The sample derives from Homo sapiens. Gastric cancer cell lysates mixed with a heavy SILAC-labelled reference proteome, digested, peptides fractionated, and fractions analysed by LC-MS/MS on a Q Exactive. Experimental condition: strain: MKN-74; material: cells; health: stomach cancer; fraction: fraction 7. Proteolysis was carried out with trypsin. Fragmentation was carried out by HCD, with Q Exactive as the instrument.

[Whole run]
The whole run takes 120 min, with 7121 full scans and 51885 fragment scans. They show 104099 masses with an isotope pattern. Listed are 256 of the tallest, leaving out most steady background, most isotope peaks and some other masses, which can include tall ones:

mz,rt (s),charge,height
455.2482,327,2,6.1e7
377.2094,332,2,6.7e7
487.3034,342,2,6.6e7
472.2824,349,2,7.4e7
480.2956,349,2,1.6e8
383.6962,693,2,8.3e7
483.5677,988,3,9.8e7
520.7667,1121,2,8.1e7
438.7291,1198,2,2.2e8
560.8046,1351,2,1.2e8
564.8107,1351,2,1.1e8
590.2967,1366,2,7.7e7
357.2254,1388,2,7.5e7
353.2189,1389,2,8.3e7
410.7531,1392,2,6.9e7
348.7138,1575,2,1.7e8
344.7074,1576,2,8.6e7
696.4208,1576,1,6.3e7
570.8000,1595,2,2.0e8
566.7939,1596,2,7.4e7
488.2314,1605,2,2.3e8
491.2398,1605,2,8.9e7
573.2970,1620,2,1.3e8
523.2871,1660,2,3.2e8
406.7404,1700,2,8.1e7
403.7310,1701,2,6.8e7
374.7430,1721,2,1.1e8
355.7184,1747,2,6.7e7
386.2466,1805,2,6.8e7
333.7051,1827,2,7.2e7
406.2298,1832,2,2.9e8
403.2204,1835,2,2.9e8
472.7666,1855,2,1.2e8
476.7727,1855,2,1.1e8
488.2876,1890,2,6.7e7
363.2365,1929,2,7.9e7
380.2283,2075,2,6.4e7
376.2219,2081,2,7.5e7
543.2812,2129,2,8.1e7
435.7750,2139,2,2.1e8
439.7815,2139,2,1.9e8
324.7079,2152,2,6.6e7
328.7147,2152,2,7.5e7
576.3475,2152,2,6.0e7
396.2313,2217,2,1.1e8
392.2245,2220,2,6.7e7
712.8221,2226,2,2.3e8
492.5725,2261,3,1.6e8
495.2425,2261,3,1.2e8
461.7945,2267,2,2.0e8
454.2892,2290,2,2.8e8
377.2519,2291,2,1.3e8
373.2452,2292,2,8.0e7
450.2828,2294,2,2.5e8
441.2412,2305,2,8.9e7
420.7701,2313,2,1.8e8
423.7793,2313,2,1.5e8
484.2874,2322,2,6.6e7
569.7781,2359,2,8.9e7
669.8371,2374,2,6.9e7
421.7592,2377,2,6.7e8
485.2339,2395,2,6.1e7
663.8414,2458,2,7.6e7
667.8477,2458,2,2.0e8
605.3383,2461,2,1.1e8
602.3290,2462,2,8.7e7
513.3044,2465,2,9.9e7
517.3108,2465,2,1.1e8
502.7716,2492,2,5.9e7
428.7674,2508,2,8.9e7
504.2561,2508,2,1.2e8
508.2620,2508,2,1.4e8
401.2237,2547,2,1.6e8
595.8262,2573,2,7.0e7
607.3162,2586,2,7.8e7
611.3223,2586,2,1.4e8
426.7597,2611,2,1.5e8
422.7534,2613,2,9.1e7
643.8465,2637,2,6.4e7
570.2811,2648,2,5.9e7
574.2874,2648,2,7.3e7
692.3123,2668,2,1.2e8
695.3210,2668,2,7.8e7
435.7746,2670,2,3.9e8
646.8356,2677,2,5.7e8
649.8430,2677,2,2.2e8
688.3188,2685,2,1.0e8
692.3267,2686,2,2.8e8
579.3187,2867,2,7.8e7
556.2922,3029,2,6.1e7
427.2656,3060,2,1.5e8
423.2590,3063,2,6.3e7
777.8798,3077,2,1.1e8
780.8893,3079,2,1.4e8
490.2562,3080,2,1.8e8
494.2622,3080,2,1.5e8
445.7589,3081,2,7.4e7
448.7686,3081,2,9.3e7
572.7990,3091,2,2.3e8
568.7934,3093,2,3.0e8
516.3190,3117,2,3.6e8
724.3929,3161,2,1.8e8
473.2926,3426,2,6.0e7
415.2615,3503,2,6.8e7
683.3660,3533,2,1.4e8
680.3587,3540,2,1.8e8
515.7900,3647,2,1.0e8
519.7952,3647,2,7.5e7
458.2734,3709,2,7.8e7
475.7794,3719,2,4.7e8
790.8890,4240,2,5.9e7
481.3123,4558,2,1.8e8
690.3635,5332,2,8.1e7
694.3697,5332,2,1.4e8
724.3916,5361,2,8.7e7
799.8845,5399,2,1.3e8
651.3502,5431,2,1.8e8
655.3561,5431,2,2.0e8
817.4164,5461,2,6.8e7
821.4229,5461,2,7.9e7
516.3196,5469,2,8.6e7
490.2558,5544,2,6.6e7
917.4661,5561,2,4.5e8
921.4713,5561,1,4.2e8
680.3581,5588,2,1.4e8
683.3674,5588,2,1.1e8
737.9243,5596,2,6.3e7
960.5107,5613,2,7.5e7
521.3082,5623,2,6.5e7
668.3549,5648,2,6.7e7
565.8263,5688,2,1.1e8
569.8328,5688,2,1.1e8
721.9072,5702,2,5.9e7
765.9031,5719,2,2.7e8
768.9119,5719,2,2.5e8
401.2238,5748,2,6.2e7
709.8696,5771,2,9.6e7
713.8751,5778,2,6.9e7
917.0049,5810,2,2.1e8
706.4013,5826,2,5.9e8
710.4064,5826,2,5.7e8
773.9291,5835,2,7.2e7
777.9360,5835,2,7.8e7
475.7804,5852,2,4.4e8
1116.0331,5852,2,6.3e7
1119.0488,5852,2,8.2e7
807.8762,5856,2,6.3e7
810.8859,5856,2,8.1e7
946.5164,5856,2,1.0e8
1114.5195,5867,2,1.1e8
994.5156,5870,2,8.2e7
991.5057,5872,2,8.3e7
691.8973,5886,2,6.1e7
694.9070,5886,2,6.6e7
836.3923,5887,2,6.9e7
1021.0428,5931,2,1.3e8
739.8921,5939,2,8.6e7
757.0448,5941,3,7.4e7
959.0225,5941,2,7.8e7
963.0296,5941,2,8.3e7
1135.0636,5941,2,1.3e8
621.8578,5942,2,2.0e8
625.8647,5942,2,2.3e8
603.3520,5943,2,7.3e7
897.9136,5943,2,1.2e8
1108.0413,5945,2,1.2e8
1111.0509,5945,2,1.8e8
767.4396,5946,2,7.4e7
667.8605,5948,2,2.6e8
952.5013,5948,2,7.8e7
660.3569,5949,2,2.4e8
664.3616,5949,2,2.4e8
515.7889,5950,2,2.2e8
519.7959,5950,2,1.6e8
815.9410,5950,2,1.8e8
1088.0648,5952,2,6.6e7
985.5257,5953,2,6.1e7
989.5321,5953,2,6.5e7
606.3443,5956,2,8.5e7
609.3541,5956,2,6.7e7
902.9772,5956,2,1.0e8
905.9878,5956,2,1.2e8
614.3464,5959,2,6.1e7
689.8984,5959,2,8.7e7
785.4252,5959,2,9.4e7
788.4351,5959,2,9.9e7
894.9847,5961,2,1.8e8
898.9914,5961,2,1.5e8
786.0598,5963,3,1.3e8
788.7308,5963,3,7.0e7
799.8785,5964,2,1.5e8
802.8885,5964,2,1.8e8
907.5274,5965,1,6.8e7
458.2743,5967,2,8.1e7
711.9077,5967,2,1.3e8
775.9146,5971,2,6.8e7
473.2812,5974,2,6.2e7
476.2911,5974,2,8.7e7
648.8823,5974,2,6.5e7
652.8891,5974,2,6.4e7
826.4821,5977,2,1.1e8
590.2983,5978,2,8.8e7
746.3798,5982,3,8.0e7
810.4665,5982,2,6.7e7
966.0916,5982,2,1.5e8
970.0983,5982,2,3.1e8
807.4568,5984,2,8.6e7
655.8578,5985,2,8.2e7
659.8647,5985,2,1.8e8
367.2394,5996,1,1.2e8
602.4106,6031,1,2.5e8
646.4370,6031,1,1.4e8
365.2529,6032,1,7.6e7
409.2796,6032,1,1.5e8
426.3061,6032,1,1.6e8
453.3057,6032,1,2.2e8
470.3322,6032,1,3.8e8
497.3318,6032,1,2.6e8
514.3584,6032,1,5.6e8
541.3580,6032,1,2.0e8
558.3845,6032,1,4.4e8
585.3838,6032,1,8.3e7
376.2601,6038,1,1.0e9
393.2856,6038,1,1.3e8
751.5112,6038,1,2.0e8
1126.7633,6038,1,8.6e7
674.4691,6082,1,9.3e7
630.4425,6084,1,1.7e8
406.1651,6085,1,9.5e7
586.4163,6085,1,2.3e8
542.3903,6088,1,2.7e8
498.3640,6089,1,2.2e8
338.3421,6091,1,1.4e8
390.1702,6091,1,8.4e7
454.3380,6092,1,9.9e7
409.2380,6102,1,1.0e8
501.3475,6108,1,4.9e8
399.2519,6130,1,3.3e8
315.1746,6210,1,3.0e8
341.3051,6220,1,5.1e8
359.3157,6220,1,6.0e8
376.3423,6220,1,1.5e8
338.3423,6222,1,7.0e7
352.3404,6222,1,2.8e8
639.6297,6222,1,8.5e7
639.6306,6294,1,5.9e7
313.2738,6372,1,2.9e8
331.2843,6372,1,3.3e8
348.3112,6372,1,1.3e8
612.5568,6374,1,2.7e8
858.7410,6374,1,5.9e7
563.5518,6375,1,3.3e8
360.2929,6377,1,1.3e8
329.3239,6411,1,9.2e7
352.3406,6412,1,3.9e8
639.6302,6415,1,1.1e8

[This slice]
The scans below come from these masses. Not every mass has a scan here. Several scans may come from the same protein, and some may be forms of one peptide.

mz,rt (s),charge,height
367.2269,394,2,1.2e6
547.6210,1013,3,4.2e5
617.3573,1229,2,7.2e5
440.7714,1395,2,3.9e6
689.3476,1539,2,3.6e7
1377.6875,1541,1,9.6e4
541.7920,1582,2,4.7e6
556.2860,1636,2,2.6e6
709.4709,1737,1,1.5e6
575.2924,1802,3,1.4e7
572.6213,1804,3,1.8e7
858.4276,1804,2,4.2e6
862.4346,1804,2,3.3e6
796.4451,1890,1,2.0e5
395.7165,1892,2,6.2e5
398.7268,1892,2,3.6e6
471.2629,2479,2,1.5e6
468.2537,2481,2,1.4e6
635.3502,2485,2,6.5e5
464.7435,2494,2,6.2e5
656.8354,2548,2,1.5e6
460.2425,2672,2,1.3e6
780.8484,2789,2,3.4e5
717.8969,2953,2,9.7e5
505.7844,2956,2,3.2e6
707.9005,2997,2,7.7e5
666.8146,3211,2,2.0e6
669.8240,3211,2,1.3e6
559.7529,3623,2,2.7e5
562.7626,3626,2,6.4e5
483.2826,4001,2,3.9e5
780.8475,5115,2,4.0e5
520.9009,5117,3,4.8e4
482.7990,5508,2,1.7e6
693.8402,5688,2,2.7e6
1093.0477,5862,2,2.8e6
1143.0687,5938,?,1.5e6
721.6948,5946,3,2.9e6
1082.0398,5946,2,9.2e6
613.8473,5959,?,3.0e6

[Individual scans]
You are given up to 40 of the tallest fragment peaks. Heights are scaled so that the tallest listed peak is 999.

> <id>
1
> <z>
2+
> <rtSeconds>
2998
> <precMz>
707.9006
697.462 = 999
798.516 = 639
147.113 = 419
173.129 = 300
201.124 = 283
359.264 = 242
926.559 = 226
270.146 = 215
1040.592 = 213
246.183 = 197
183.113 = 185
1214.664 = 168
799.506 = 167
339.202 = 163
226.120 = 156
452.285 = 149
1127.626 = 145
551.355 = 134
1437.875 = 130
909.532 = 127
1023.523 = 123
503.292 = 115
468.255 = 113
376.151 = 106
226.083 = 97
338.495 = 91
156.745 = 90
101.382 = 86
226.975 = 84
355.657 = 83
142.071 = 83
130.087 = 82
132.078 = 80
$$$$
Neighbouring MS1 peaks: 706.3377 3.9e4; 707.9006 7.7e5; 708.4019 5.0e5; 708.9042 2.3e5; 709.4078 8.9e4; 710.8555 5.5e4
ID: ISSSNQTPQILVK (prob. 99%)
Protein: A-kinase anchor protein 9 (AKAP9, Q99996)
Annotated peaks: 130.087 = y(1)-NH3, 147.113 = y(1), 173.129 = a(2), 183.113 = b(2)-H2O, 201.124 = b(2), 226.120 = internal-PQ, 246.183 = y(2), 270.146 = b(3)-H2O, 339.202 = internal-PQI, 359.264 = y(3), 452.285 = internal-PQIL, 551.355 = internal-PQILV, 697.462 = y(6), 798.516 = y(7), 909.532 = y(8)-NH3, 926.559 = y(8), 1040.592 = y(9), 1127.626 = y(10), 1214.664 = y(11)

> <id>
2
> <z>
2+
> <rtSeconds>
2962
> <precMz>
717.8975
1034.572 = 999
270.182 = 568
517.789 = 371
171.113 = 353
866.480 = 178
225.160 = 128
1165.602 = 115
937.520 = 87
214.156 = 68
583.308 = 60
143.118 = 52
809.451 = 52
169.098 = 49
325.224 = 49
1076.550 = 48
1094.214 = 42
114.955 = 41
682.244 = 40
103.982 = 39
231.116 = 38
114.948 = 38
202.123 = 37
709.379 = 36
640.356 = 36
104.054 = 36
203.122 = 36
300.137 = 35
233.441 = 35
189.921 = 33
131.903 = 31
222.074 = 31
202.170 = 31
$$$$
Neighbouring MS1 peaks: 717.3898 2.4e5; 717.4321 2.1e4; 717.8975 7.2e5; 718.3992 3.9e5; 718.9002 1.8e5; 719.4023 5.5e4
ID: VAVMPAGSQQVSVR(+6) (prob. 90%)
Protein: Starch-binding domain-containing protein 1 (STBD1, O95210)
Annotated peaks: 104.054 = imm(M), 143.118 = a(2), 169.098 = internal-PA, 171.113 = b(2), 203.122 = internal-VM-CO, 231.116 = internal-VM, 270.182 = b(3), 300.137 = internal-MPA, 517.789 = y(10)²⁺, 583.308 = y(11)²⁺, 709.379 = p-NH3²⁺, 809.451 = y(7), 866.480 = y(8), 937.520 = y(9), 1034.572 = y(10), 1165.602 = y(11)

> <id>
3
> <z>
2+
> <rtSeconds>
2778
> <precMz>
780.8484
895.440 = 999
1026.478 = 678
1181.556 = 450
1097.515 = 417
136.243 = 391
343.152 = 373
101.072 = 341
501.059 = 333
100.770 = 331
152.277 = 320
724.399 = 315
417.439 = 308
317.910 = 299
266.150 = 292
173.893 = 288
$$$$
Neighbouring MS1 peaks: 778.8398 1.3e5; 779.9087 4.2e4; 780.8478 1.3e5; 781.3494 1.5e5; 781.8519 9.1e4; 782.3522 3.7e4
ID: MGQM(ox)AMGGAMGINNR(+6) (prob. 45%) or M(ox)GQMAMGGAMGINNR(+6) (prob. 15%)
Too few site-determining ions to place the modification firmly.
Protein: Non-POU domain-containing octamer-binding protein (NONO, Q15233), if the peptide is right
Annotated peaks (best match): 101.072 = imm(Q), 895.440 = y(9), 1026.478 = y(10), 1097.515 = y(11)

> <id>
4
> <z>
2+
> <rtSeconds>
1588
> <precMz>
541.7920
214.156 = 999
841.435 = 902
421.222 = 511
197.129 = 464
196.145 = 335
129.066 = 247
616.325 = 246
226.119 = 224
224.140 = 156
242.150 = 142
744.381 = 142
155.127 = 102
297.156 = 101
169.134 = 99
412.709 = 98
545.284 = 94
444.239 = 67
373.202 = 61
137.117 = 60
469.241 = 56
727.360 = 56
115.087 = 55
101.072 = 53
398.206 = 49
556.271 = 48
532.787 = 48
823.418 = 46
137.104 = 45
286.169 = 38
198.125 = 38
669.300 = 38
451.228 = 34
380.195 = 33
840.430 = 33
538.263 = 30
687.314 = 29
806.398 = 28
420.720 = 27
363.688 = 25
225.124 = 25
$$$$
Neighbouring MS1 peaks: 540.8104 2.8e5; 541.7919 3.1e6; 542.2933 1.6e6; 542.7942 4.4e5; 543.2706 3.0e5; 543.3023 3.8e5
ID: QIPQATASMK(+8) (prob. 99%)
Protein: D-3-phosphoglycerate dehydrogenase (PHGDH, O43175)
Annotated peaks: 101.072 = a(1), 137.117 = y(1)-H2O, 155.127 = y(1), 198.125 = internal-PQ-CO, 214.156 = a(2), 224.140 = b(2)-H2O, 225.124 = b(2)-NH3, 226.119 = internal-PQ, 242.150 = b(2), 286.169 = y(2), 297.156 = internal-PQA, 363.688 = y(7)-H2O²⁺, 373.202 = y(3), 398.206 = internal-PQAT, 412.709 = y(8)-NH3²⁺, 421.222 = y(8)²⁺, 444.239 = y(4), 469.241 = internal-PQATA, 532.787 = p-H2O²⁺, 545.284 = y(5), 556.271 = internal-PQATAS, 616.325 = y(6), 727.360 = y(7)-NH3, 744.381 = y(7), 823.418 = y(8)-H2O, 841.435 = y(8)

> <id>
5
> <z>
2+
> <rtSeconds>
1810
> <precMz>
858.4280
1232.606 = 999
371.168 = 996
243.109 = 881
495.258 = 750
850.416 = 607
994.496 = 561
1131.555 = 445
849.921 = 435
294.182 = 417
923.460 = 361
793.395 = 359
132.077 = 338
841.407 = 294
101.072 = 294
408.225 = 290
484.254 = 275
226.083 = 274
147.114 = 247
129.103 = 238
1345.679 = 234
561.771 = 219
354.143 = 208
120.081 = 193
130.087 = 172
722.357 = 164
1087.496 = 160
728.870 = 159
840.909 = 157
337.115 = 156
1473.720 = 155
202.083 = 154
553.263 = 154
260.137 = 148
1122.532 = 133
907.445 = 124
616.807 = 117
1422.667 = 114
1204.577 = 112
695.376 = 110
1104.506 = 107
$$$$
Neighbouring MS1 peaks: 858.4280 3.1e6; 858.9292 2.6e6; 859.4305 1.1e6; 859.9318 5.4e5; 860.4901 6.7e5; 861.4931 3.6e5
ID: NQQITHANNTVSNFK (prob. 99%)
Protein: Heat shock protein 105 kDa (HSPH1, Q92598)
Annotated peaks: 101.072 = imm(Q), 120.081 = imm(F), 129.103 = y(1)-H2O, 130.087 = y(1)-NH3, 147.114 = y(1), 202.083 = internal-SN, 226.083 = b(2)-NH3, 243.109 = b(2), 294.182 = y(2), 354.143 = b(3)-NH3, 371.168 = b(3), 408.225 = y(3), 484.254 = b(4), 495.258 = y(4), 553.263 = b(10)-NH3²⁺, 561.771 = b(10)²⁺, 616.807 = y(11)²⁺, 695.376 = y(6), 722.357 = b(6), 728.870 = y(13)-NH3²⁺, 793.395 = b(7), 849.921 = p-NH3²⁺, 850.416 = p-NH3²⁺+i, 907.445 = b(8), 923.460 = y(8), 994.496 = y(9), 1122.532 = b(10), 1131.555 = y(10), 1204.577 = b(11)-NH3, 1232.606 = y(11), 1345.679 = y(12), 1422.667 = b(13)

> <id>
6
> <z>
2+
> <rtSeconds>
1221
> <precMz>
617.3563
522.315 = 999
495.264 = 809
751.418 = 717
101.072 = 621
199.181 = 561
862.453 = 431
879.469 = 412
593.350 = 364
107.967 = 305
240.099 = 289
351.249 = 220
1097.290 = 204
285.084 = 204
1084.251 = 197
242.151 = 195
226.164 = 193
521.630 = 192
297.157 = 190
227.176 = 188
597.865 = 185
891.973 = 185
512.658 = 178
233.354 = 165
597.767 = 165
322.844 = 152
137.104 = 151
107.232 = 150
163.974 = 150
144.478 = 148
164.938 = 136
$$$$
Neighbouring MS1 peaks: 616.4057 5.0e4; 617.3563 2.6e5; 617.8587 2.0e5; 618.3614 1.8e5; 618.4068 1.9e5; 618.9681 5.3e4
ID: LLQQGTAPAQAK(+8) (prob. 99%)
Protein: Transcriptional repressor p66-alpha (GATAD2A, Q86YP4)
Annotated peaks: 101.072 = imm(Q), 199.181 = a(2), 226.164 = y(2), 227.176 = b(2), 242.151 = internal-LQ, 297.157 = internal-PAQ, 495.264 = y(10)-H2O²⁺, 522.315 = y(5), 593.350 = y(6), 751.418 = y(8), 862.453 = y(9)-NH3, 879.469 = y(9)

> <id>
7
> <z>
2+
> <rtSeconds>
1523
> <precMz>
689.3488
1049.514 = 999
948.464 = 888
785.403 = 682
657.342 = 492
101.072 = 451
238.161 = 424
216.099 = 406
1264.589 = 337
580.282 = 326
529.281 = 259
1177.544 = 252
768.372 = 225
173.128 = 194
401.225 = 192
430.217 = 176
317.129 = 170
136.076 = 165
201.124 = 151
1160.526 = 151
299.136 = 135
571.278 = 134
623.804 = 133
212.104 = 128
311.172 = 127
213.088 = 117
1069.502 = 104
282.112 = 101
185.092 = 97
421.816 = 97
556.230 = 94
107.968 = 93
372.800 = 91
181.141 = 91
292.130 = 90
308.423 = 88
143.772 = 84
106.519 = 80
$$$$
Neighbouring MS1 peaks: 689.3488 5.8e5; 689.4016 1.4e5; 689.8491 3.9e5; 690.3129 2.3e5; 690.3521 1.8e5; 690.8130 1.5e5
ID: ISQTYQQQYGR(+6) (prob. 99%)
Protein: Annexin A4 (ANXA4, P09525)
Annotated peaks: 101.072 = imm(Q), 136.076 = imm(Y), 173.128 = a(2), 181.141 = y(1), 201.124 = b(2), 216.099 = internal-SQ, 238.161 = y(2), 292.130 = internal-YQ, 311.172 = b(3)-H2O, 401.225 = y(3), 529.281 = y(4), 580.282 = y(9)-H2O²⁺, 623.804 = y(10)-H2O²⁺, 657.342 = y(5), 768.372 = y(6)-NH3, 785.403 = y(6), 948.464 = y(7), 1049.514 = y(8)

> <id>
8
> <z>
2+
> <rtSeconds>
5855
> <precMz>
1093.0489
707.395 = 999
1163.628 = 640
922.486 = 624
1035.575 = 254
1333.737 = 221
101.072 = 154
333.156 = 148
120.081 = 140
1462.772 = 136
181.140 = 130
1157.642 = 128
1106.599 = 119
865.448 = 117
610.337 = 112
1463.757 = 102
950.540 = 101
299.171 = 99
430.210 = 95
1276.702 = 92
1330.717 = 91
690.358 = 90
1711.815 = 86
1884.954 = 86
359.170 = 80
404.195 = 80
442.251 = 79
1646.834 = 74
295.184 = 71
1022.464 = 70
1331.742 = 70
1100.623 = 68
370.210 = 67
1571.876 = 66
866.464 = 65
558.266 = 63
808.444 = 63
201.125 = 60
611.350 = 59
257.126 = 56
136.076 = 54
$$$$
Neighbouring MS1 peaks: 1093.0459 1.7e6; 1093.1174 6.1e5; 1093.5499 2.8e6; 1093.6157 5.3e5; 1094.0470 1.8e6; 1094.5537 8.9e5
ID: FGQAATM(ox)EGIGAIGGTPPAFNR(+6) (prob. 99%)
Protein: Non-POU domain-containing octamer-binding protein (NONO, Q15233)
Annotated peaks: 101.072 = imm(Q), 120.081 = imm(F), 181.140 = y(1), 257.126 = internal-GQA, 295.184 = y(2), 299.171 = internal-GIGA, 333.156 = b(3), 404.195 = b(4), 430.210 = internal-PAFN, 442.251 = y(3), 558.266 = b(6)-H2O, 610.337 = y(5), 707.395 = y(6), 808.444 = y(7), 922.486 = y(9), 1022.464 = b(10), 1035.575 = y(10), 1106.599 = y(11), 1163.628 = y(12), 1276.702 = y(13), 1333.737 = y(14), 1462.772 = y(15)

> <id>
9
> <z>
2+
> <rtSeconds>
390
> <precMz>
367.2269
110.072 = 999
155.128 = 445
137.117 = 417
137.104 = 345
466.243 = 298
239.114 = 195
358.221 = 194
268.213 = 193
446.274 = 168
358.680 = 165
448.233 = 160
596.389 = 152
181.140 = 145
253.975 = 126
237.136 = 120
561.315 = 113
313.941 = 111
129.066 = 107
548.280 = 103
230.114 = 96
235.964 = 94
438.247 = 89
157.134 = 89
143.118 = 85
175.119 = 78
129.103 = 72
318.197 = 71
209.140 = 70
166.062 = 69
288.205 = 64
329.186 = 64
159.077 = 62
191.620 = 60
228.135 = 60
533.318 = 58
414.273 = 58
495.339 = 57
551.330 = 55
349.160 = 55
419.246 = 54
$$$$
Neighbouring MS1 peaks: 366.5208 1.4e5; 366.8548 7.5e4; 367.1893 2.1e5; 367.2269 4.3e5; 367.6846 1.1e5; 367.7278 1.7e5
ID: HTGAVLK(+8) (prob. 98%)
Protein: Dolichyl-diphosphooligosaccharide--protein glycosyltransferase subunit 1 (RPN1, P04843)
Annotated peaks: 110.072 = imm(H), 129.066 = internal-GA, 137.117 = y(1)-H2O, 155.128 = y(1), 159.077 = internal-TG, 228.135 = internal-GAV, 230.114 = internal-TGA, 239.114 = b(2), 268.213 = y(2), 329.186 = internal-TGAV, 349.160 = b(4)-H2O, 358.221 = p-H2O²⁺, 438.247 = a(5), 448.233 = b(5)-H2O, 466.243 = b(5), 495.339 = y(5), 561.315 = b(6)-H2O, 596.389 = y(6)

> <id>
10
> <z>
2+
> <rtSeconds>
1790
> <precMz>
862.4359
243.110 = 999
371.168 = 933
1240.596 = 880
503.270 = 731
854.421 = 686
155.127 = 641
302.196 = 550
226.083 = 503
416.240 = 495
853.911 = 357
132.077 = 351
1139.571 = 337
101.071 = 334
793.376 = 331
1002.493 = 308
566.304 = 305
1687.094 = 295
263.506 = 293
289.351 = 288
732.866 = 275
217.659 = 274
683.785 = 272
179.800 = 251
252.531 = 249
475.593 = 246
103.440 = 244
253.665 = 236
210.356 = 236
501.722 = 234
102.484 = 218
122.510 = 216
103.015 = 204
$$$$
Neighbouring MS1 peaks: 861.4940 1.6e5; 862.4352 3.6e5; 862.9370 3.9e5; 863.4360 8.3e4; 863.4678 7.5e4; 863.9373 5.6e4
Against scan 5, this peptide measures about 8.02 Da heavier. Recurring here: that scan's b(2) and b(3). Moved by the same mass: scan 5's y(1) to 155.127, y(2) to 302.196, y(3) to 416.240, y(4) to 503.270, y(10) to 1139.571.
ID: NQQITHANNTVSNFK(+8) (prob. 99%)
Protein: Heat shock protein 105 kDa (HSPH1, Q92598)
Annotated peaks: 101.071 = imm(Q), 155.127 = y(1), 226.083 = b(2)-NH3, 243.110 = b(2), 302.196 = y(2), 371.168 = b(3), 416.240 = y(3), 503.270 = y(4), 732.866 = y(13)-NH3²⁺, 1139.571 = y(10)

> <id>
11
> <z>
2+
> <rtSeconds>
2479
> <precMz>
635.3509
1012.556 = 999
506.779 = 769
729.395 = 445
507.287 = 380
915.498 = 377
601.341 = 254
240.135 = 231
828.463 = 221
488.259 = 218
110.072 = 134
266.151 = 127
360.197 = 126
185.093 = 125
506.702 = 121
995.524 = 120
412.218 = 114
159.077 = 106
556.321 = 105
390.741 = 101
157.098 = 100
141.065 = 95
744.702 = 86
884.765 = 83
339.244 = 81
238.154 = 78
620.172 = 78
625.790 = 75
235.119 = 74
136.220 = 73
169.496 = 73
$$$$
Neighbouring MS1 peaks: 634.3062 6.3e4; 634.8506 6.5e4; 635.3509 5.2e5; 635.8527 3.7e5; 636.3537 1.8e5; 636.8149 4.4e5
ID: ASVPSVQIQGQR (prob. 99%)
Protein: Transcriptional repressor p66-alpha (GATAD2A, Q86YP4)
Annotated peaks: 141.065 = b(2)-H2O, 157.098 = internal-PS-CO, 159.077 = b(2), 185.093 = internal-PS, 240.135 = b(3)-H2O, 360.197 = y(3), 412.218 = internal-PSVQ, 488.259 = y(4), 506.779 = y(9)²⁺, 556.321 = y(10)²⁺, 601.341 = y(5), 729.395 = y(6), 828.463 = y(7), 915.498 = y(8), 995.524 = y(9)-NH3, 1012.556 = y(9)

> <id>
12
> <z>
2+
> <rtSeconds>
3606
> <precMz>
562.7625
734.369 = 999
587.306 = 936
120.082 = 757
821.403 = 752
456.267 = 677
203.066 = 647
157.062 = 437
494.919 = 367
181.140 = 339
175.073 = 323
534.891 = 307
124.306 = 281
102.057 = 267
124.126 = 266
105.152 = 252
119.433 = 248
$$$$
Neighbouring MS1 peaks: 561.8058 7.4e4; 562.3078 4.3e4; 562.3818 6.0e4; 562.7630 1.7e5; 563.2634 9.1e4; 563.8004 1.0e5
ID: SDTSFMFQR(+6) (prob. 99%)
Protein: Annexin A4 (ANXA4, P09525)
Annotated peaks: 120.082 = imm(F), 175.073 = a(2), 181.140 = y(1), 203.066 = b(2), 456.267 = y(3), 587.306 = y(4), 734.369 = y(5), 821.403 = y(6)

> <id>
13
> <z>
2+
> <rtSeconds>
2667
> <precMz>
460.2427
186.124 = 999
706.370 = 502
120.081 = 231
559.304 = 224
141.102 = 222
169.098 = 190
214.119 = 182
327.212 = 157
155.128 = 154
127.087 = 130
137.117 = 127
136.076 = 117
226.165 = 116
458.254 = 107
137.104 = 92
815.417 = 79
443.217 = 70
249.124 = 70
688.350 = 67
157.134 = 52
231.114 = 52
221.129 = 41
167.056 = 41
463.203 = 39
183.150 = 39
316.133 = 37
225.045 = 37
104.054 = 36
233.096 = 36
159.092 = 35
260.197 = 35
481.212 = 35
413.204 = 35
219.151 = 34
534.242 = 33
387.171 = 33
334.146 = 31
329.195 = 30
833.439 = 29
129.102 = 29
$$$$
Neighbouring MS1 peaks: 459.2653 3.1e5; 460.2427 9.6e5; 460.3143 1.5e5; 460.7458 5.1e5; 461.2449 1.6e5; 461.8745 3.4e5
ID: NVFTMTAK(+8) (prob. 99%)
Protein: Small ribosomal subunit protein uS5m (MRPS5, P82675)
Annotated peaks: 104.054 = imm(M), 120.081 = imm(F), 137.117 = y(1)-H2O, 155.128 = y(1), 186.124 = a(2), 214.119 = b(2), 221.129 = internal-FT-CO, 226.165 = y(2), 231.114 = internal-FT-H2O, 233.096 = internal-TM, 249.124 = internal-FT, 316.133 = internal-TMT-H2O, 327.212 = y(3), 334.146 = internal-TMT, 458.254 = y(4), 481.212 = internal-FTMT, 559.304 = y(5), 706.370 = y(6)

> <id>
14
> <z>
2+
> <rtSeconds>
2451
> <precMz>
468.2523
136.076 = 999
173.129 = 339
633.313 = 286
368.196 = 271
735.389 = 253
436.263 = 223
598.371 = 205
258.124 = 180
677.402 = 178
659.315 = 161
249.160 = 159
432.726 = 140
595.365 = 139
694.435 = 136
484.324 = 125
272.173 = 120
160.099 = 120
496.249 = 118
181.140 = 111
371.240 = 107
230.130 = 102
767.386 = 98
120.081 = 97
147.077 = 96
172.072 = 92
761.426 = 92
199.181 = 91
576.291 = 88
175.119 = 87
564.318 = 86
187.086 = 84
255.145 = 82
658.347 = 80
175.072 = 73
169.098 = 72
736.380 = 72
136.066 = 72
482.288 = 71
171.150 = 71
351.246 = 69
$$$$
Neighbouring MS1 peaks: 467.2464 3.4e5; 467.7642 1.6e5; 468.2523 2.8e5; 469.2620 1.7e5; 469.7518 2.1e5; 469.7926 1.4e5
ID: SSYNLVPR (prob. 99%)
Protein: Dihydroxyacetone phosphate acyltransferase (GNPAT, O15228)
Annotated peaks: 136.076 = imm(Y), 147.077 = a(2), 175.072 = b(2), 175.119 = y(1), 255.145 = y(2)-NH3, 272.173 = y(2), 371.240 = y(3), 484.324 = y(4), 598.371 = y(5), 761.426 = y(6)

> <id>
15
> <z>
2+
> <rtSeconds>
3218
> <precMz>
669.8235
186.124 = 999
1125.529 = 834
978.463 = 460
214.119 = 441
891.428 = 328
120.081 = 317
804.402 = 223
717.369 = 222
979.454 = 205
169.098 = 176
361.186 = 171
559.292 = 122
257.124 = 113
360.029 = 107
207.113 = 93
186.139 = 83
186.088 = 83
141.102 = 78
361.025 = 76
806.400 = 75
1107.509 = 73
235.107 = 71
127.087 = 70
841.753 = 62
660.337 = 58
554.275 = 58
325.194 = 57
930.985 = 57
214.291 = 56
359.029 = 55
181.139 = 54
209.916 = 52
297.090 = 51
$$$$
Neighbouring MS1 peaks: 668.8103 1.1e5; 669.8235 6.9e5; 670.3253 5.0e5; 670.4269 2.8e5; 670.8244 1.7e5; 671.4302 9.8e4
ID: NVFSSSGTSFSGR(+6) (prob. 99%)
Protein: Nuclear pore complex protein Nup153 (NUP153, P49790)
Annotated peaks: 120.081 = imm(F), 181.139 = y(1), 186.124 = a(2), 207.113 = internal-FS-CO, 214.119 = b(2), 235.107 = internal-FS, 325.194 = y(3), 361.186 = b(3), 559.292 = y(5), 660.337 = y(6), 717.369 = y(7), 804.402 = y(8), 891.428 = y(9), 978.463 = y(10), 1107.509 = y(11)-H2O, 1125.529 = y(11)

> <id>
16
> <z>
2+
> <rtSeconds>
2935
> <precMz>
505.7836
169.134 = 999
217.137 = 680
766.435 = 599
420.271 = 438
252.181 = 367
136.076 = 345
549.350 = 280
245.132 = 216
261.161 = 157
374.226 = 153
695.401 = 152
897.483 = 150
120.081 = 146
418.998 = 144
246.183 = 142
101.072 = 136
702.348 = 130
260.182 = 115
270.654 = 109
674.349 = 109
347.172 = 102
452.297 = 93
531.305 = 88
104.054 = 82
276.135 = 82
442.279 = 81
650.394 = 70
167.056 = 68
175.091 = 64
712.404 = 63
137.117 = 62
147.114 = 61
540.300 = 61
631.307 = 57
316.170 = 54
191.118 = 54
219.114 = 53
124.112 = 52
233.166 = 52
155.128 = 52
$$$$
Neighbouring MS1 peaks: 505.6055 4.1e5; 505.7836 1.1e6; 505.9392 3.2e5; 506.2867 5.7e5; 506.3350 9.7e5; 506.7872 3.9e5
ID: LMAFQPAPK(+8) (prob. 99%)
Protein: Pyrroline-5-carboxylate reductase 2 (PYCR2, Q96C36)
Annotated peaks: 101.072 = imm(Q), 104.054 = imm(M), 120.081 = imm(F), 137.117 = y(1)-H2O, 155.128 = y(1), 191.118 = internal-AF-CO, 217.137 = a(2), 219.114 = internal-AF, 245.132 = b(2), 252.181 = y(2), 276.135 = internal-FQ, 316.170 = b(3), 347.172 = internal-AFQ, 420.271 = y(4), 531.305 = y(5)-NH3, 695.401 = y(6), 766.435 = y(7), 897.483 = y(8)

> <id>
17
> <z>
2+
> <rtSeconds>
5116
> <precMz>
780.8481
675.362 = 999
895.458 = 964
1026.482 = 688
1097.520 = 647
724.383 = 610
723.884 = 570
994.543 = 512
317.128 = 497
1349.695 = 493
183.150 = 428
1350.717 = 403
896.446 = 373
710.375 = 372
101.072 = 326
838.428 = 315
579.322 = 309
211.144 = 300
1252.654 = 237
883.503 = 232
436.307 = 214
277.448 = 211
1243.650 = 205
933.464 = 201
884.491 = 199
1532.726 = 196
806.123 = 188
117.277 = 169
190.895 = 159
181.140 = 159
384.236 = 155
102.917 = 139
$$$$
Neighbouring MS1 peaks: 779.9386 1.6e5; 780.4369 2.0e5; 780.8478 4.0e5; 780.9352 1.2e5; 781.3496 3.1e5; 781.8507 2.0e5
ID: MGQM(ox)AMGGAMGINNR(+6) (prob. 99%)
Protein: Non-POU domain-containing octamer-binding protein (NONO, Q15233)
Annotated peaks: 101.072 = imm(Q), 181.140 = y(1), 317.128 = b(3), 579.322 = y(5), 710.375 = y(6), 838.428 = y(8), 895.458 = y(9), 1026.482 = y(10), 1097.520 = y(11)

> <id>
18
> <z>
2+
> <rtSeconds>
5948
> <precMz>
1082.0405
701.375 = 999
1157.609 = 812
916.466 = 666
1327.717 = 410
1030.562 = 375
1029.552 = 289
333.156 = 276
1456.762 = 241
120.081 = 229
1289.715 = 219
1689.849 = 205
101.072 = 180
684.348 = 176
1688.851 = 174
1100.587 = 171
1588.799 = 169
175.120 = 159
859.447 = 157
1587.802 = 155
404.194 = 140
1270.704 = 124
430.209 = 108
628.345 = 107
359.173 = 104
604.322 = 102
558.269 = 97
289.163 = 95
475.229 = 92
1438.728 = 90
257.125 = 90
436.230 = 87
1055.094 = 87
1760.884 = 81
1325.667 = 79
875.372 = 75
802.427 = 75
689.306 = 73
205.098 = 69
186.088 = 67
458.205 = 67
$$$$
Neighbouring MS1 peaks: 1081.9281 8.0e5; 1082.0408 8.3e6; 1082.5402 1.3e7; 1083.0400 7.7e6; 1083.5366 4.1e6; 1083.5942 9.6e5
ID: FGQAATMEGIGAIGGTPPAFNR (prob. 99%)
Protein: Non-POU domain-containing octamer-binding protein (NONO, Q15233)
Annotated peaks: 101.072 = imm(Q), 120.081 = imm(F), 175.120 = y(1), 186.088 = internal-GQ, 205.098 = b(2), 257.125 = internal-GQA, 289.163 = y(2), 333.156 = b(3), 404.194 = b(4), 430.209 = internal-PAFN, 436.230 = y(3), 458.205 = b(5)-NH3, 475.229 = b(5), 558.269 = b(6)-H2O, 604.322 = y(5), 684.348 = y(6)-NH3, 689.306 = b(7)-H2O, 701.375 = y(6), 802.427 = y(7), 859.447 = y(8), 875.372 = b(9)-H2O, 916.466 = y(9), 1029.552 = y(10), 1100.587 = y(11), 1157.609 = y(12), 1270.704 = y(13), 1327.717 = y(14), 1456.762 = y(15), 1587.802 = y(16), 1588.799 = y(16)+i, 1688.851 = y(17), 1689.849 = y(17)+i

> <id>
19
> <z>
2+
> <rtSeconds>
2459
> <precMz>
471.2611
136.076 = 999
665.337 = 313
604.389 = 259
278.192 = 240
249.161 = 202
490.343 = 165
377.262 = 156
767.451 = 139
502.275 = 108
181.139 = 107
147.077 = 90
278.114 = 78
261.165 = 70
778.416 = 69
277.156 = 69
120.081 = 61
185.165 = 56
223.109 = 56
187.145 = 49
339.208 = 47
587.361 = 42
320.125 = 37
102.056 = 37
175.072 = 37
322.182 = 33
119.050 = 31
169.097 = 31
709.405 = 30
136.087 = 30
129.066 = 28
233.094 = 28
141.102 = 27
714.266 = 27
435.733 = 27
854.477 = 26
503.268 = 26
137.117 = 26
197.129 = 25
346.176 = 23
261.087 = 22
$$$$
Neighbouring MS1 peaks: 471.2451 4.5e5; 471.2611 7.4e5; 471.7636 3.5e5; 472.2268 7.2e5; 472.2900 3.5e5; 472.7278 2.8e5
Relative to scan 14, the neutral mass is about 6.02 Da heavier. Recurring here: scan 14's b(2). Shifted by that mass: that scan's y(1) to 181.139, y(2) to 278.192, y(3) to 377.262, y(4) to 490.343, y(5) to 604.389.
ID: SSYNLVPR(+6) (prob. 99%)
Protein: Dihydroxyacetone phosphate acyltransferase (GNPAT, O15228)
Annotated peaks: 136.076 = imm(Y), 147.077 = a(2), 175.072 = b(2), 181.139 = y(1), 197.129 = internal-VP, 261.165 = y(2)-NH3, 278.114 = internal-YN, 278.192 = y(2), 320.125 = b(3)-H2O, 377.262 = y(3), 490.343 = y(4), 587.361 = y(5)-NH3, 604.389 = y(5), 767.451 = y(6), 854.477 = y(7)

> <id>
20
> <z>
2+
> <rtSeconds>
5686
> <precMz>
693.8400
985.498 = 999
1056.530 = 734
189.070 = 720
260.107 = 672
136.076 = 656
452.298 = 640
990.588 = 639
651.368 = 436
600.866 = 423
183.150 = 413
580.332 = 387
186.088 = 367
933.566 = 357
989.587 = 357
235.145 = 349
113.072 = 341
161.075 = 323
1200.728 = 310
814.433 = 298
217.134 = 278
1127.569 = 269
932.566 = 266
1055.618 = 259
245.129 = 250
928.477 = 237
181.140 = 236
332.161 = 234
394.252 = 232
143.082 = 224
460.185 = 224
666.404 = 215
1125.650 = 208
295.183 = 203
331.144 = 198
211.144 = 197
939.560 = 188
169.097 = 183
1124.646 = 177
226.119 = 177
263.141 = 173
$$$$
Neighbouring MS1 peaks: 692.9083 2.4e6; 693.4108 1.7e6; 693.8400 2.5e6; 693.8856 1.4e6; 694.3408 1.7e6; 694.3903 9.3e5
ID: GMAAAGNYAWVNR(+6) (prob. 99%)
Protein: RNA-splicing ligase RtcB homolog (RTCB, Q9Y3I0)
Annotated peaks: 136.076 = imm(Y), 143.082 = internal-AA, 161.075 = a(2), 181.140 = y(1), 189.070 = b(2), 260.107 = b(3), 295.183 = y(2), 331.144 = b(4), 394.252 = y(3), 580.332 = y(4), 651.368 = y(5), 814.433 = y(6), 928.477 = y(7), 985.498 = y(8), 1056.530 = y(9), 1127.569 = y(10)

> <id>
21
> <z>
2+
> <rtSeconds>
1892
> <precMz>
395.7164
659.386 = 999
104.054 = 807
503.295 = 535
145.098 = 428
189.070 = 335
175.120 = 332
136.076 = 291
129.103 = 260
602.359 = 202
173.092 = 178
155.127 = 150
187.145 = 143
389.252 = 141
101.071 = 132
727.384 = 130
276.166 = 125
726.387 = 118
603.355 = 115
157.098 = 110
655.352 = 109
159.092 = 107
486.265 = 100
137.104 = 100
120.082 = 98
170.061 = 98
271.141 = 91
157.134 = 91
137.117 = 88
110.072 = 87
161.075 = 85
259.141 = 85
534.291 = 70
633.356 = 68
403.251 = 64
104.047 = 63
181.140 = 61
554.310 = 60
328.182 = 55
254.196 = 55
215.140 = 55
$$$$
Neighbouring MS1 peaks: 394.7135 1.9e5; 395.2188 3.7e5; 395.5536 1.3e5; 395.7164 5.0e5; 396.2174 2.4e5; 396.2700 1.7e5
ID: MGVNLTR (prob. 99%)
Protein: Pyrroline-5-carboxylate reductase 2 (PYCR2, Q96C36)
Annotated peaks: 104.054 = imm(M), 129.103 = internal-GV-CO, 157.098 = internal-GV, 161.075 = a(2), 175.120 = y(1), 187.145 = internal-LT-CO, 189.070 = b(2), 215.140 = internal-LT, 259.141 = y(2)-NH3, 271.141 = internal-GVN, 276.166 = y(2), 389.252 = y(3), 486.265 = y(4)-NH3, 503.295 = y(4), 602.359 = y(5), 659.386 = y(6)

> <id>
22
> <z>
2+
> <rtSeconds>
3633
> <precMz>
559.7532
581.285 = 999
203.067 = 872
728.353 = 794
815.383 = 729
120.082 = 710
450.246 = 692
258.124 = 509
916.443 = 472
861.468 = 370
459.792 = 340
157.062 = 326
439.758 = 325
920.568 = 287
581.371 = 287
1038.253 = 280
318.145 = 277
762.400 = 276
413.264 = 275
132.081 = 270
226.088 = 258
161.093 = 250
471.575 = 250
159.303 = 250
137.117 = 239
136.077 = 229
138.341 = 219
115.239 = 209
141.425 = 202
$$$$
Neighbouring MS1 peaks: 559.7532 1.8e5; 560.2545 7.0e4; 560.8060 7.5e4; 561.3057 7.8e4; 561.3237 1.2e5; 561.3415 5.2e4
Compared with scan 12, this peptide measures about 6.02 Da lighter. The peaks in common include scan 12's b(2). Shifted by that mass: that scan's y(3) to 450.246, y(4) to 581.285, y(5) to 728.353, y(6) to 815.383.
ID: SDTSFMFQR (prob. 99%)
Protein: Annexin A4 (ANXA4, P09525)
Annotated peaks: 120.082 = imm(F), 203.067 = b(2), 450.246 = y(3), 581.285 = y(4), 728.353 = y(5), 815.383 = y(6), 916.443 = y(7)

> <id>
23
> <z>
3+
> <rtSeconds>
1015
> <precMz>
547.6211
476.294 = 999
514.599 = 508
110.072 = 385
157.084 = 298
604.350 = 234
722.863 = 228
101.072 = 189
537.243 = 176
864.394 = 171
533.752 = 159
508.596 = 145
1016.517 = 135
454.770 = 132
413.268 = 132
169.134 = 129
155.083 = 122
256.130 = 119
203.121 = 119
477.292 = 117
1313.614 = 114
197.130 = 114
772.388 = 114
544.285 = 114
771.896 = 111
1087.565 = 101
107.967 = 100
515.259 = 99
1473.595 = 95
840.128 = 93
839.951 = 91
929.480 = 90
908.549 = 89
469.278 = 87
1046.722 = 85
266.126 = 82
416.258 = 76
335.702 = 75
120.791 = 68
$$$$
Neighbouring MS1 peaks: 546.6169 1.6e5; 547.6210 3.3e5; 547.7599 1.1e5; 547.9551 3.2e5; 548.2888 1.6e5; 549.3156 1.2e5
ID: VPGTQAASTSHQPPTR(+6) (prob. 90%)
Protein: NEDD4-binding protein 1 (N4BP1, O75113)
Annotated peaks: 101.072 = imm(Q), 110.072 = imm(H), 155.083 = internal-PG, 169.134 = a(2), 197.130 = b(2), 256.130 = internal-PGT, 266.126 = internal-HQ, 476.294 = y(4), 514.599 = y(15)³⁺, 544.285 = y(10)²⁺, 604.350 = y(5), 722.863 = y(14)²⁺, 929.480 = y(8), 1016.517 = y(9), 1087.565 = y(10)

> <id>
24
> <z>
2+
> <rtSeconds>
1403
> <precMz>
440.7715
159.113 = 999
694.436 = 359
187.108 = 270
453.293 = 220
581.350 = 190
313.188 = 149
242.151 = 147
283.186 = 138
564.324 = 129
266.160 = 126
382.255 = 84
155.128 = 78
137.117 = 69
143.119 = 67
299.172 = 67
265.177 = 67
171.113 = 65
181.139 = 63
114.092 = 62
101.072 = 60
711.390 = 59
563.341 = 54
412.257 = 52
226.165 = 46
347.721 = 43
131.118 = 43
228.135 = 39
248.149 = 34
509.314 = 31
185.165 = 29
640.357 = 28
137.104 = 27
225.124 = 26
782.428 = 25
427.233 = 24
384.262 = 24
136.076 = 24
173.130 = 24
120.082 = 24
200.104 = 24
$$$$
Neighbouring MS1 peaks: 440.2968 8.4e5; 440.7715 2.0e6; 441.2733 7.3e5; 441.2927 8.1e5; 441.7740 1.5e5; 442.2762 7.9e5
ID: SVLQAVQK(+8) (prob. 50%) or SVIQAVQK(+8) (prob. 50%)
The sequence fits with Ile and with Leu.
Protein: Reticulon-1 (RTN1, Q16799) (or a close relative)
Annotated peaks (best match): 101.072 = imm(Q), 137.117 = y(1)-H2O, 143.119 = internal-AV-CO, 155.128 = y(1), 159.113 = a(2), 171.113 = internal-AV, 187.108 = b(2), 200.104 = internal-QA, 228.135 = internal-VQ, 242.151 = internal-LQ, 265.177 = y(2)-H2O, 266.160 = y(2)-NH3, 283.186 = y(2), 299.172 = internal-QAV, 313.188 = internal-LQA, 347.721 = y(6)²⁺, 382.255 = y(3), 412.257 = internal-VLQA, 427.233 = internal-QAVQ, 453.293 = y(4), 564.324 = y(5)-NH3, 581.350 = y(5), 694.436 = y(6)

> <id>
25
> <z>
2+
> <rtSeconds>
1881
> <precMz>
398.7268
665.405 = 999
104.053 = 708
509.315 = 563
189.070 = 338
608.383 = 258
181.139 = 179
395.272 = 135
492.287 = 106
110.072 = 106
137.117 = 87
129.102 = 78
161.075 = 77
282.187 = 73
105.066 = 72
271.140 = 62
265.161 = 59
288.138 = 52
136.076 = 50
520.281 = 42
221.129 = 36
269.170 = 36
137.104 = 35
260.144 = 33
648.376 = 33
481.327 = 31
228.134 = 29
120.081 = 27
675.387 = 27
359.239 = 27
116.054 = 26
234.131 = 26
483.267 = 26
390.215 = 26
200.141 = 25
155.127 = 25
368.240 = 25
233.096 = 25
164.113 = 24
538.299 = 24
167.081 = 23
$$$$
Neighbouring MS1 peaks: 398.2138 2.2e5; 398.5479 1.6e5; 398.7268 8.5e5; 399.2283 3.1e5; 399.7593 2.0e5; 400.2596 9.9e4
Compared with scan 21, the neutral mass is about 6.02 Da heavier. Shared peaks include that scan's b(2). Shifted by that mass: scan 21's y(1) to 181.139, y(2) to 282.187, y(3) to 395.272, y(4) to 509.315, y(5) to 608.383.
ID: MGVNLTR(+6) (prob. 99%)
Protein: Pyrroline-5-carboxylate reductase 2 (PYCR2, Q96C36)
Annotated peaks: 104.053 = imm(M), 161.075 = a(2), 164.113 = y(1)-NH3, 181.139 = y(1), 189.070 = b(2), 200.141 = internal-NL-CO, 228.134 = internal-NL, 260.144 = a(3), 265.161 = y(2)-NH3, 271.140 = internal-GVN, 282.187 = y(2), 288.138 = b(3), 390.215 = p-NH3²⁺, 395.272 = y(3), 492.287 = y(4)-NH3, 509.315 = y(4), 608.383 = y(5), 648.376 = y(6)-NH3, 665.405 = y(6)

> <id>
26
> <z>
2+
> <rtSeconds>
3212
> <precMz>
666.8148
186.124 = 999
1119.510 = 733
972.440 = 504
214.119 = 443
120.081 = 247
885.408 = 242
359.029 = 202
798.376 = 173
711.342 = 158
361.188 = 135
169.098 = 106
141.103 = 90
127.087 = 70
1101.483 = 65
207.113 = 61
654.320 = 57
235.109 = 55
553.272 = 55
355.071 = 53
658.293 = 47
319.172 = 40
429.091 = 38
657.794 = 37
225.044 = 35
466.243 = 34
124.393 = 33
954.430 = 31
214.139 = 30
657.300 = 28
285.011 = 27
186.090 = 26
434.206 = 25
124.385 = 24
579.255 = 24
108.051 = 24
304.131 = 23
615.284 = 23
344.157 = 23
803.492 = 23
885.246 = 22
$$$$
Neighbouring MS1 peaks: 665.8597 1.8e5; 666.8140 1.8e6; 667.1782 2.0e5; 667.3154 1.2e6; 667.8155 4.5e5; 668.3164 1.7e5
Relative to scan 15, the neutral mass is about 6.02 Da lighter. Shared peaks include scan 15's b(2) and b(3). Shifted by that mass: scan 15's y(3) to 319.172, y(5) to 553.272, y(6) to 654.320, y(7) to 711.342, y(8) to 798.376.
ID: NVFSSSGTSFSGR (prob. 99%)
Protein: Nuclear pore complex protein Nup153 (NUP153, P49790)
Annotated peaks: 120.081 = imm(F), 186.124 = a(2), 207.113 = internal-FS-CO, 214.119 = b(2), 235.109 = internal-FS, 319.172 = y(3), 344.157 = b(3)-NH3, 361.188 = b(3), 434.206 = y(9)-H2O²⁺, 466.243 = y(4), 553.272 = y(5), 654.320 = y(6), 658.293 = p-NH3²⁺, 711.342 = y(7), 798.376 = y(8), 885.408 = y(9), 954.430 = y(10)-H2O, 972.440 = y(10), 1101.483 = b(11), 1119.510 = y(11)

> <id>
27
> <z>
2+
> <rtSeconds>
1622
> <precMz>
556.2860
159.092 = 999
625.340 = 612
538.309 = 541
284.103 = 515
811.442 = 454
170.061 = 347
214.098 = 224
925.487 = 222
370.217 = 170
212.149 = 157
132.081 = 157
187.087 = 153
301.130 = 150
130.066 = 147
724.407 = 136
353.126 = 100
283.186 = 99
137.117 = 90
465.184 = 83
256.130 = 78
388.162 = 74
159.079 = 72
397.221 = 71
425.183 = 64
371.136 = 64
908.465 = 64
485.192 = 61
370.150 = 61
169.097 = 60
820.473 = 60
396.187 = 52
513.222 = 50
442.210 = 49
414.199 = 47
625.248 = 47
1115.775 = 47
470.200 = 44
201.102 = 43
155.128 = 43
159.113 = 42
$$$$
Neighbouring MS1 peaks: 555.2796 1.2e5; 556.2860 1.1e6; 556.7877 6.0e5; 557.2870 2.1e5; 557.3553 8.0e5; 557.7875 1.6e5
ID: WNSVSPASAGK(+8) (prob. 99%)
Protein: Protein LYRIC (MTDH, Q86UE4)
Annotated peaks: 137.117 = y(1)-H2O, 155.128 = y(1), 159.092 = imm(W), 169.097 = internal-PA, 212.149 = y(2), 256.130 = internal-SPA, 283.186 = y(3), 284.103 = b(2)-NH3, 301.130 = b(2), 370.150 = b(3)-H2O, 370.217 = y(4), 371.136 = b(3)-NH3, 388.162 = b(3), 397.221 = y(9)-H2O²⁺, 470.200 = b(4)-NH3, 538.309 = y(6), 625.340 = y(7), 724.407 = y(8), 811.442 = y(9), 908.465 = y(10)-NH3, 925.487 = y(10)

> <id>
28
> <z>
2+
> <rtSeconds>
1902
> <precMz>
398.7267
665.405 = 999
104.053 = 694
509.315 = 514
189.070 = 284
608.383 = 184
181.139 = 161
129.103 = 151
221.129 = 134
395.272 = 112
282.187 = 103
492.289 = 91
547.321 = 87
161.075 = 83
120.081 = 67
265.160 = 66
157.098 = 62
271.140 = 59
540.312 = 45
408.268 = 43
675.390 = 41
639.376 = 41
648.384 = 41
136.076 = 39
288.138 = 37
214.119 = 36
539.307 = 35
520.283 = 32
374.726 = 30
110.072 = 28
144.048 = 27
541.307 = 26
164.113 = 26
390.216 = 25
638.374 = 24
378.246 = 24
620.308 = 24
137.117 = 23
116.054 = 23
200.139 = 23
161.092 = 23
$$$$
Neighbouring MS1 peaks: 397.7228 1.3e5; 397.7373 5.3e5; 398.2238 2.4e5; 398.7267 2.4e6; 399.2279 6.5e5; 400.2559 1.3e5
Same precursor as scan 25 and at about the same time. Recurring here: that scan's b(2), b(3), y(1), y(2), y(3), y(4), y(5) and y(6).
ID: MGVNLTR(+6) (prob. 99%)
Protein: Pyrroline-5-carboxylate reductase 2 (PYCR2, Q96C36)
Annotated peaks: 104.053 = imm(M), 129.103 = internal-GV-CO, 157.098 = internal-GV, 161.075 = a(2), 164.113 = y(1)-NH3, 181.139 = y(1), 189.070 = b(2), 214.119 = internal-VN, 265.160 = y(2)-NH3, 271.140 = internal-GVN, 282.187 = y(2), 288.138 = b(3), 378.246 = y(3)-NH3, 390.216 = p-NH3²⁺, 395.272 = y(3), 492.289 = y(4)-NH3, 509.315 = y(4), 608.383 = y(5), 648.384 = y(6)-NH3, 665.405 = y(6)

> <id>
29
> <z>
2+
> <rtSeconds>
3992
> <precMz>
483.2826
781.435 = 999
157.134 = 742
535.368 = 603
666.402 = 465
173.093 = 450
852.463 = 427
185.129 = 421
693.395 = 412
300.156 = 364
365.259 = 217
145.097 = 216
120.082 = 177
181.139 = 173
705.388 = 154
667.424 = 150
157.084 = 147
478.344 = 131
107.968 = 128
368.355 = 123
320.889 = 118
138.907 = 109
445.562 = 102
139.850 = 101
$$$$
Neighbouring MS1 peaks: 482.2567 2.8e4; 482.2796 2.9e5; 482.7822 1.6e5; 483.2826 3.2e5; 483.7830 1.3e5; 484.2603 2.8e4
ID: LADMGIAIR(+6) (prob. 99%)
Protein: RNA-splicing ligase RtcB homolog (RTCB, Q9Y3I0)
Annotated peaks: 157.134 = a(2), 181.139 = y(1), 185.129 = b(2), 300.156 = b(3), 365.259 = y(3), 478.344 = y(4), 535.368 = y(5), 666.402 = y(6), 781.435 = y(7), 852.463 = y(8)

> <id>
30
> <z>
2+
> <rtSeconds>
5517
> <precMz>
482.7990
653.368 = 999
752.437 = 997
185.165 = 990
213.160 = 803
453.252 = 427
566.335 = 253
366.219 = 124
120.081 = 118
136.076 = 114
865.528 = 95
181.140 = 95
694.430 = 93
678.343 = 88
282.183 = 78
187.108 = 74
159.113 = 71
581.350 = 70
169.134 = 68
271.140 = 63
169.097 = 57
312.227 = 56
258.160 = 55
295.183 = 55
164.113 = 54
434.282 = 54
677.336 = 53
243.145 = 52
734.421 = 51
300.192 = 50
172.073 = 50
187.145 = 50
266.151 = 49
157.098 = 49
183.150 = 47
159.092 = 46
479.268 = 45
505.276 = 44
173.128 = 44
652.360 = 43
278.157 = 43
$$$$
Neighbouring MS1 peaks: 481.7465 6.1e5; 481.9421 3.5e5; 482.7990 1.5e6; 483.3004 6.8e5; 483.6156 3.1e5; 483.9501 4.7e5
ID: VLVSLSAGGR(+6) (prob. 99%)
Protein: Annexin A4 (ANXA4, P09525)
Annotated peaks: 159.113 = internal-VS-CO, 164.113 = y(1)-NH3, 169.097 = internal-VS-H2O, 181.140 = y(1), 185.165 = a(2), 187.108 = internal-VS, 213.160 = b(2), 278.157 = y(3)-NH3, 282.183 = internal-LVS-H2O, 295.183 = y(3), 300.192 = internal-LVS, 312.227 = b(3), 366.219 = y(4), 453.252 = y(5), 566.335 = y(6), 653.368 = y(7), 734.421 = y(8)-H2O, 752.437 = y(8), 865.528 = y(9)

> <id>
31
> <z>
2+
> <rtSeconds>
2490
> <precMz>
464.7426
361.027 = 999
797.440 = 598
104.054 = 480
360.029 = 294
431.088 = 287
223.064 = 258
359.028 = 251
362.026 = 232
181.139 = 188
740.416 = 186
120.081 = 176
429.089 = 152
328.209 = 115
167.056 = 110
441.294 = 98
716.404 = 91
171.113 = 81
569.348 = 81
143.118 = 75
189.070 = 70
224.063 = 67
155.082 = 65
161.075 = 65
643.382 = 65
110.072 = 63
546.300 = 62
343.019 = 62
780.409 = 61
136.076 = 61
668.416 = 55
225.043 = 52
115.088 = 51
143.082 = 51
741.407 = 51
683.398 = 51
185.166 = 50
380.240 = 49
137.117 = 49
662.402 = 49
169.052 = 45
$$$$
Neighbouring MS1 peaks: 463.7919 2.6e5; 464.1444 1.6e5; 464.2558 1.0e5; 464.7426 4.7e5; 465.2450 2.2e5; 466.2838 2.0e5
ID: MGGNQLFR(+6) (prob. 99%)
Protein: N-acetylgalactosaminyltransferase 7 (GALNT7, Q86SF2)
Annotated peaks: 104.054 = imm(M), 120.081 = imm(F), 161.075 = a(2), 181.139 = y(1), 189.070 = b(2), 328.209 = y(2), 441.294 = y(3), 569.348 = y(4), 683.398 = y(5), 740.416 = y(6), 780.409 = y(7)-NH3, 797.440 = y(7)

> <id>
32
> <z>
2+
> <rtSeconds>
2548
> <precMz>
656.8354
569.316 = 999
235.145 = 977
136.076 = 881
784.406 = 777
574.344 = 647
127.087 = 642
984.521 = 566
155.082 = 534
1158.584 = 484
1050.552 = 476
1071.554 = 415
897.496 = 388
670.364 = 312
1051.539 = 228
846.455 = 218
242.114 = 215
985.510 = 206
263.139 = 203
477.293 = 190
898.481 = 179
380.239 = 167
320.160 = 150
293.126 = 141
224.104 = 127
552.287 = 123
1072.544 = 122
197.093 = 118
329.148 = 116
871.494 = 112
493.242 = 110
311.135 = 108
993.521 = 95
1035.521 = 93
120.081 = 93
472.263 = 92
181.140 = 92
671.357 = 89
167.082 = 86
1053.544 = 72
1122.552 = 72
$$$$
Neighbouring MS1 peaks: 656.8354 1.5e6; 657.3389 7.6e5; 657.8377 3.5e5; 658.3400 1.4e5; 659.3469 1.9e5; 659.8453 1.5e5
ID: GPSSSLNTPGSFR(+6) (prob. 99%)
Protein: Nuclear distribution protein nudE homolog 1 (NDE1, Q9NXR1)
Annotated peaks: 120.081 = imm(F), 127.087 = a(2), 155.082 = b(2), 181.140 = y(1), 224.104 = b(3)-H2O, 242.114 = b(3), 311.135 = b(4)-H2O, 329.148 = b(4), 472.263 = y(4), 552.287 = y(5)-NH3, 569.316 = y(5), 670.364 = y(6), 784.406 = y(7), 897.496 = y(8), 984.521 = y(9), 1053.544 = y(10)-H2O, 1071.554 = y(10), 1158.584 = y(11)

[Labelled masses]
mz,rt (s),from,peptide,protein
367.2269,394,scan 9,HTGAVLK(+8),RPN1
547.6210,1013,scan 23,VPGTQAASTSHQPPTR(+6),N4BP1
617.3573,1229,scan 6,LLQQGTAPAQAK(+8),GATAD2A
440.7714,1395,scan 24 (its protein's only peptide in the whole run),SVLQAVQK(+8) (I or L uncertain),RTN1 (or a close relative) (rests on one peptide)
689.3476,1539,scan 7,ISQTYQQQYGR(+6),ANXA4
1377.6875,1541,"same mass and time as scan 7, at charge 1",ISQTYQQQYGR(+6),ANXA4
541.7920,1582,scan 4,QIPQATASMK(+8),PHGDH
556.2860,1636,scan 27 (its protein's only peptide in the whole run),WNSVSPASAGK(+8),MTDH (rests on one peptide)
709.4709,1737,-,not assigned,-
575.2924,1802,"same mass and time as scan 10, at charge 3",NQQITHANNTVSNFK(+8),HSPH1
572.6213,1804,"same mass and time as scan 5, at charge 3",NQQITHANNTVSNFK,HSPH1
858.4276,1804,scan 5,NQQITHANNTVSNFK,HSPH1
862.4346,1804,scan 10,NQQITHANNTVSNFK(+8),HSPH1
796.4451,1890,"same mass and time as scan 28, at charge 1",MGVNLTR(+6),PYCR2
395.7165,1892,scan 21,MGVNLTR,PYCR2
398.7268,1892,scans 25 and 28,MGVNLTR(+6),PYCR2
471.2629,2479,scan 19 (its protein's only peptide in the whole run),SSYNLVPR(+6),GNPAT (rests on one peptide)
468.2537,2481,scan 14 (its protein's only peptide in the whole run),SSYNLVPR,GNPAT (rests on one peptide)
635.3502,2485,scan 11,ASVPSVQIQGQR,GATAD2A
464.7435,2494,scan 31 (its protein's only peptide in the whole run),MGGNQLFR(+6),GALNT7 (rests on one peptide)
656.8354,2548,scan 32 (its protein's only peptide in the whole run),GPSSSLNTPGSFR(+6),NDE1 (rests on one peptide)
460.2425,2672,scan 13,NVFTMTAK(+8),MRPS5
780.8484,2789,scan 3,MGQM(ox)AMGGAMGINNR(+6) (only a guess),"NONO, if the peptide is right"
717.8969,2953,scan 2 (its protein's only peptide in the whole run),VAVMPAGSQQVSVR(+6),STBD1 (rests on one peptide)
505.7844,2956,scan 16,LMAFQPAPK(+8),PYCR2
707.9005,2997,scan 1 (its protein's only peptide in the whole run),ISSSNQTPQILVK,AKAP9 (rests on one peptide)
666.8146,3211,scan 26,NVFSSSGTSFSGR,NUP153
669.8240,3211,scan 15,NVFSSSGTSFSGR(+6),NUP153
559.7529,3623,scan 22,SDTSFMFQR,ANXA4
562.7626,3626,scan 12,SDTSFMFQR(+6),ANXA4
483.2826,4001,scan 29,LADMGIAIR(+6),RTCB
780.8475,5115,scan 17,MGQM(ox)AMGGAMGINNR(+6),NONO
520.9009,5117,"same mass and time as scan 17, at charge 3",MGQM(ox)AMGGAMGINNR(+6),NONO
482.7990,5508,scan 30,VLVSLSAGGR(+6),ANXA4
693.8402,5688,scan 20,GMAAAGNYAWVNR(+6),RTCB
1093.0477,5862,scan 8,FGQAATM(ox)EGIGAIGGTPPAFNR(+6),NONO
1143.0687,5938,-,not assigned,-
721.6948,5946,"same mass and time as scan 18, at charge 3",FGQAATMEGIGAIGGTPPAFNR,NONO
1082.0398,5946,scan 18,FGQAATMEGIGAIGGTPPAFNR,NONO
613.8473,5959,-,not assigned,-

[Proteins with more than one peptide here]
- Scans 6 and 11: 2 peptides of Transcriptional repressor p66-alpha (GATAD2A, Q86YP4). These scans cover residues 274-285 and 476-487 of its 633 residues.
- Scans 7, 12, 22 and 30: 3 peptides of Annexin A4 (ANXA4, P09525). These scans cover residues 124-134 and 142-160 of its 319 residues.
- Scans 8, 17 and 18: 2 peptides of Non-POU domain-containing octamer-binding protein (NONO, Q15233). These scans cover residues 384-398 and 435-456 of its 471 residues. Scan 3 may belong here too.
- Scans 16, 21, 25 and 28: 2 peptides of Pyrroline-5-carboxylate reductase 2 (PYCR2, Q96C36). These scans cover residues 48-54 and 108-116 of its 320 residues.
- Scans 20 and 29: 2 peptides of RNA-splicing ligase RtcB homolog (RTCB, Q9Y3I0). These scans cover residues 309-321 and 452-460 of its 505 residues.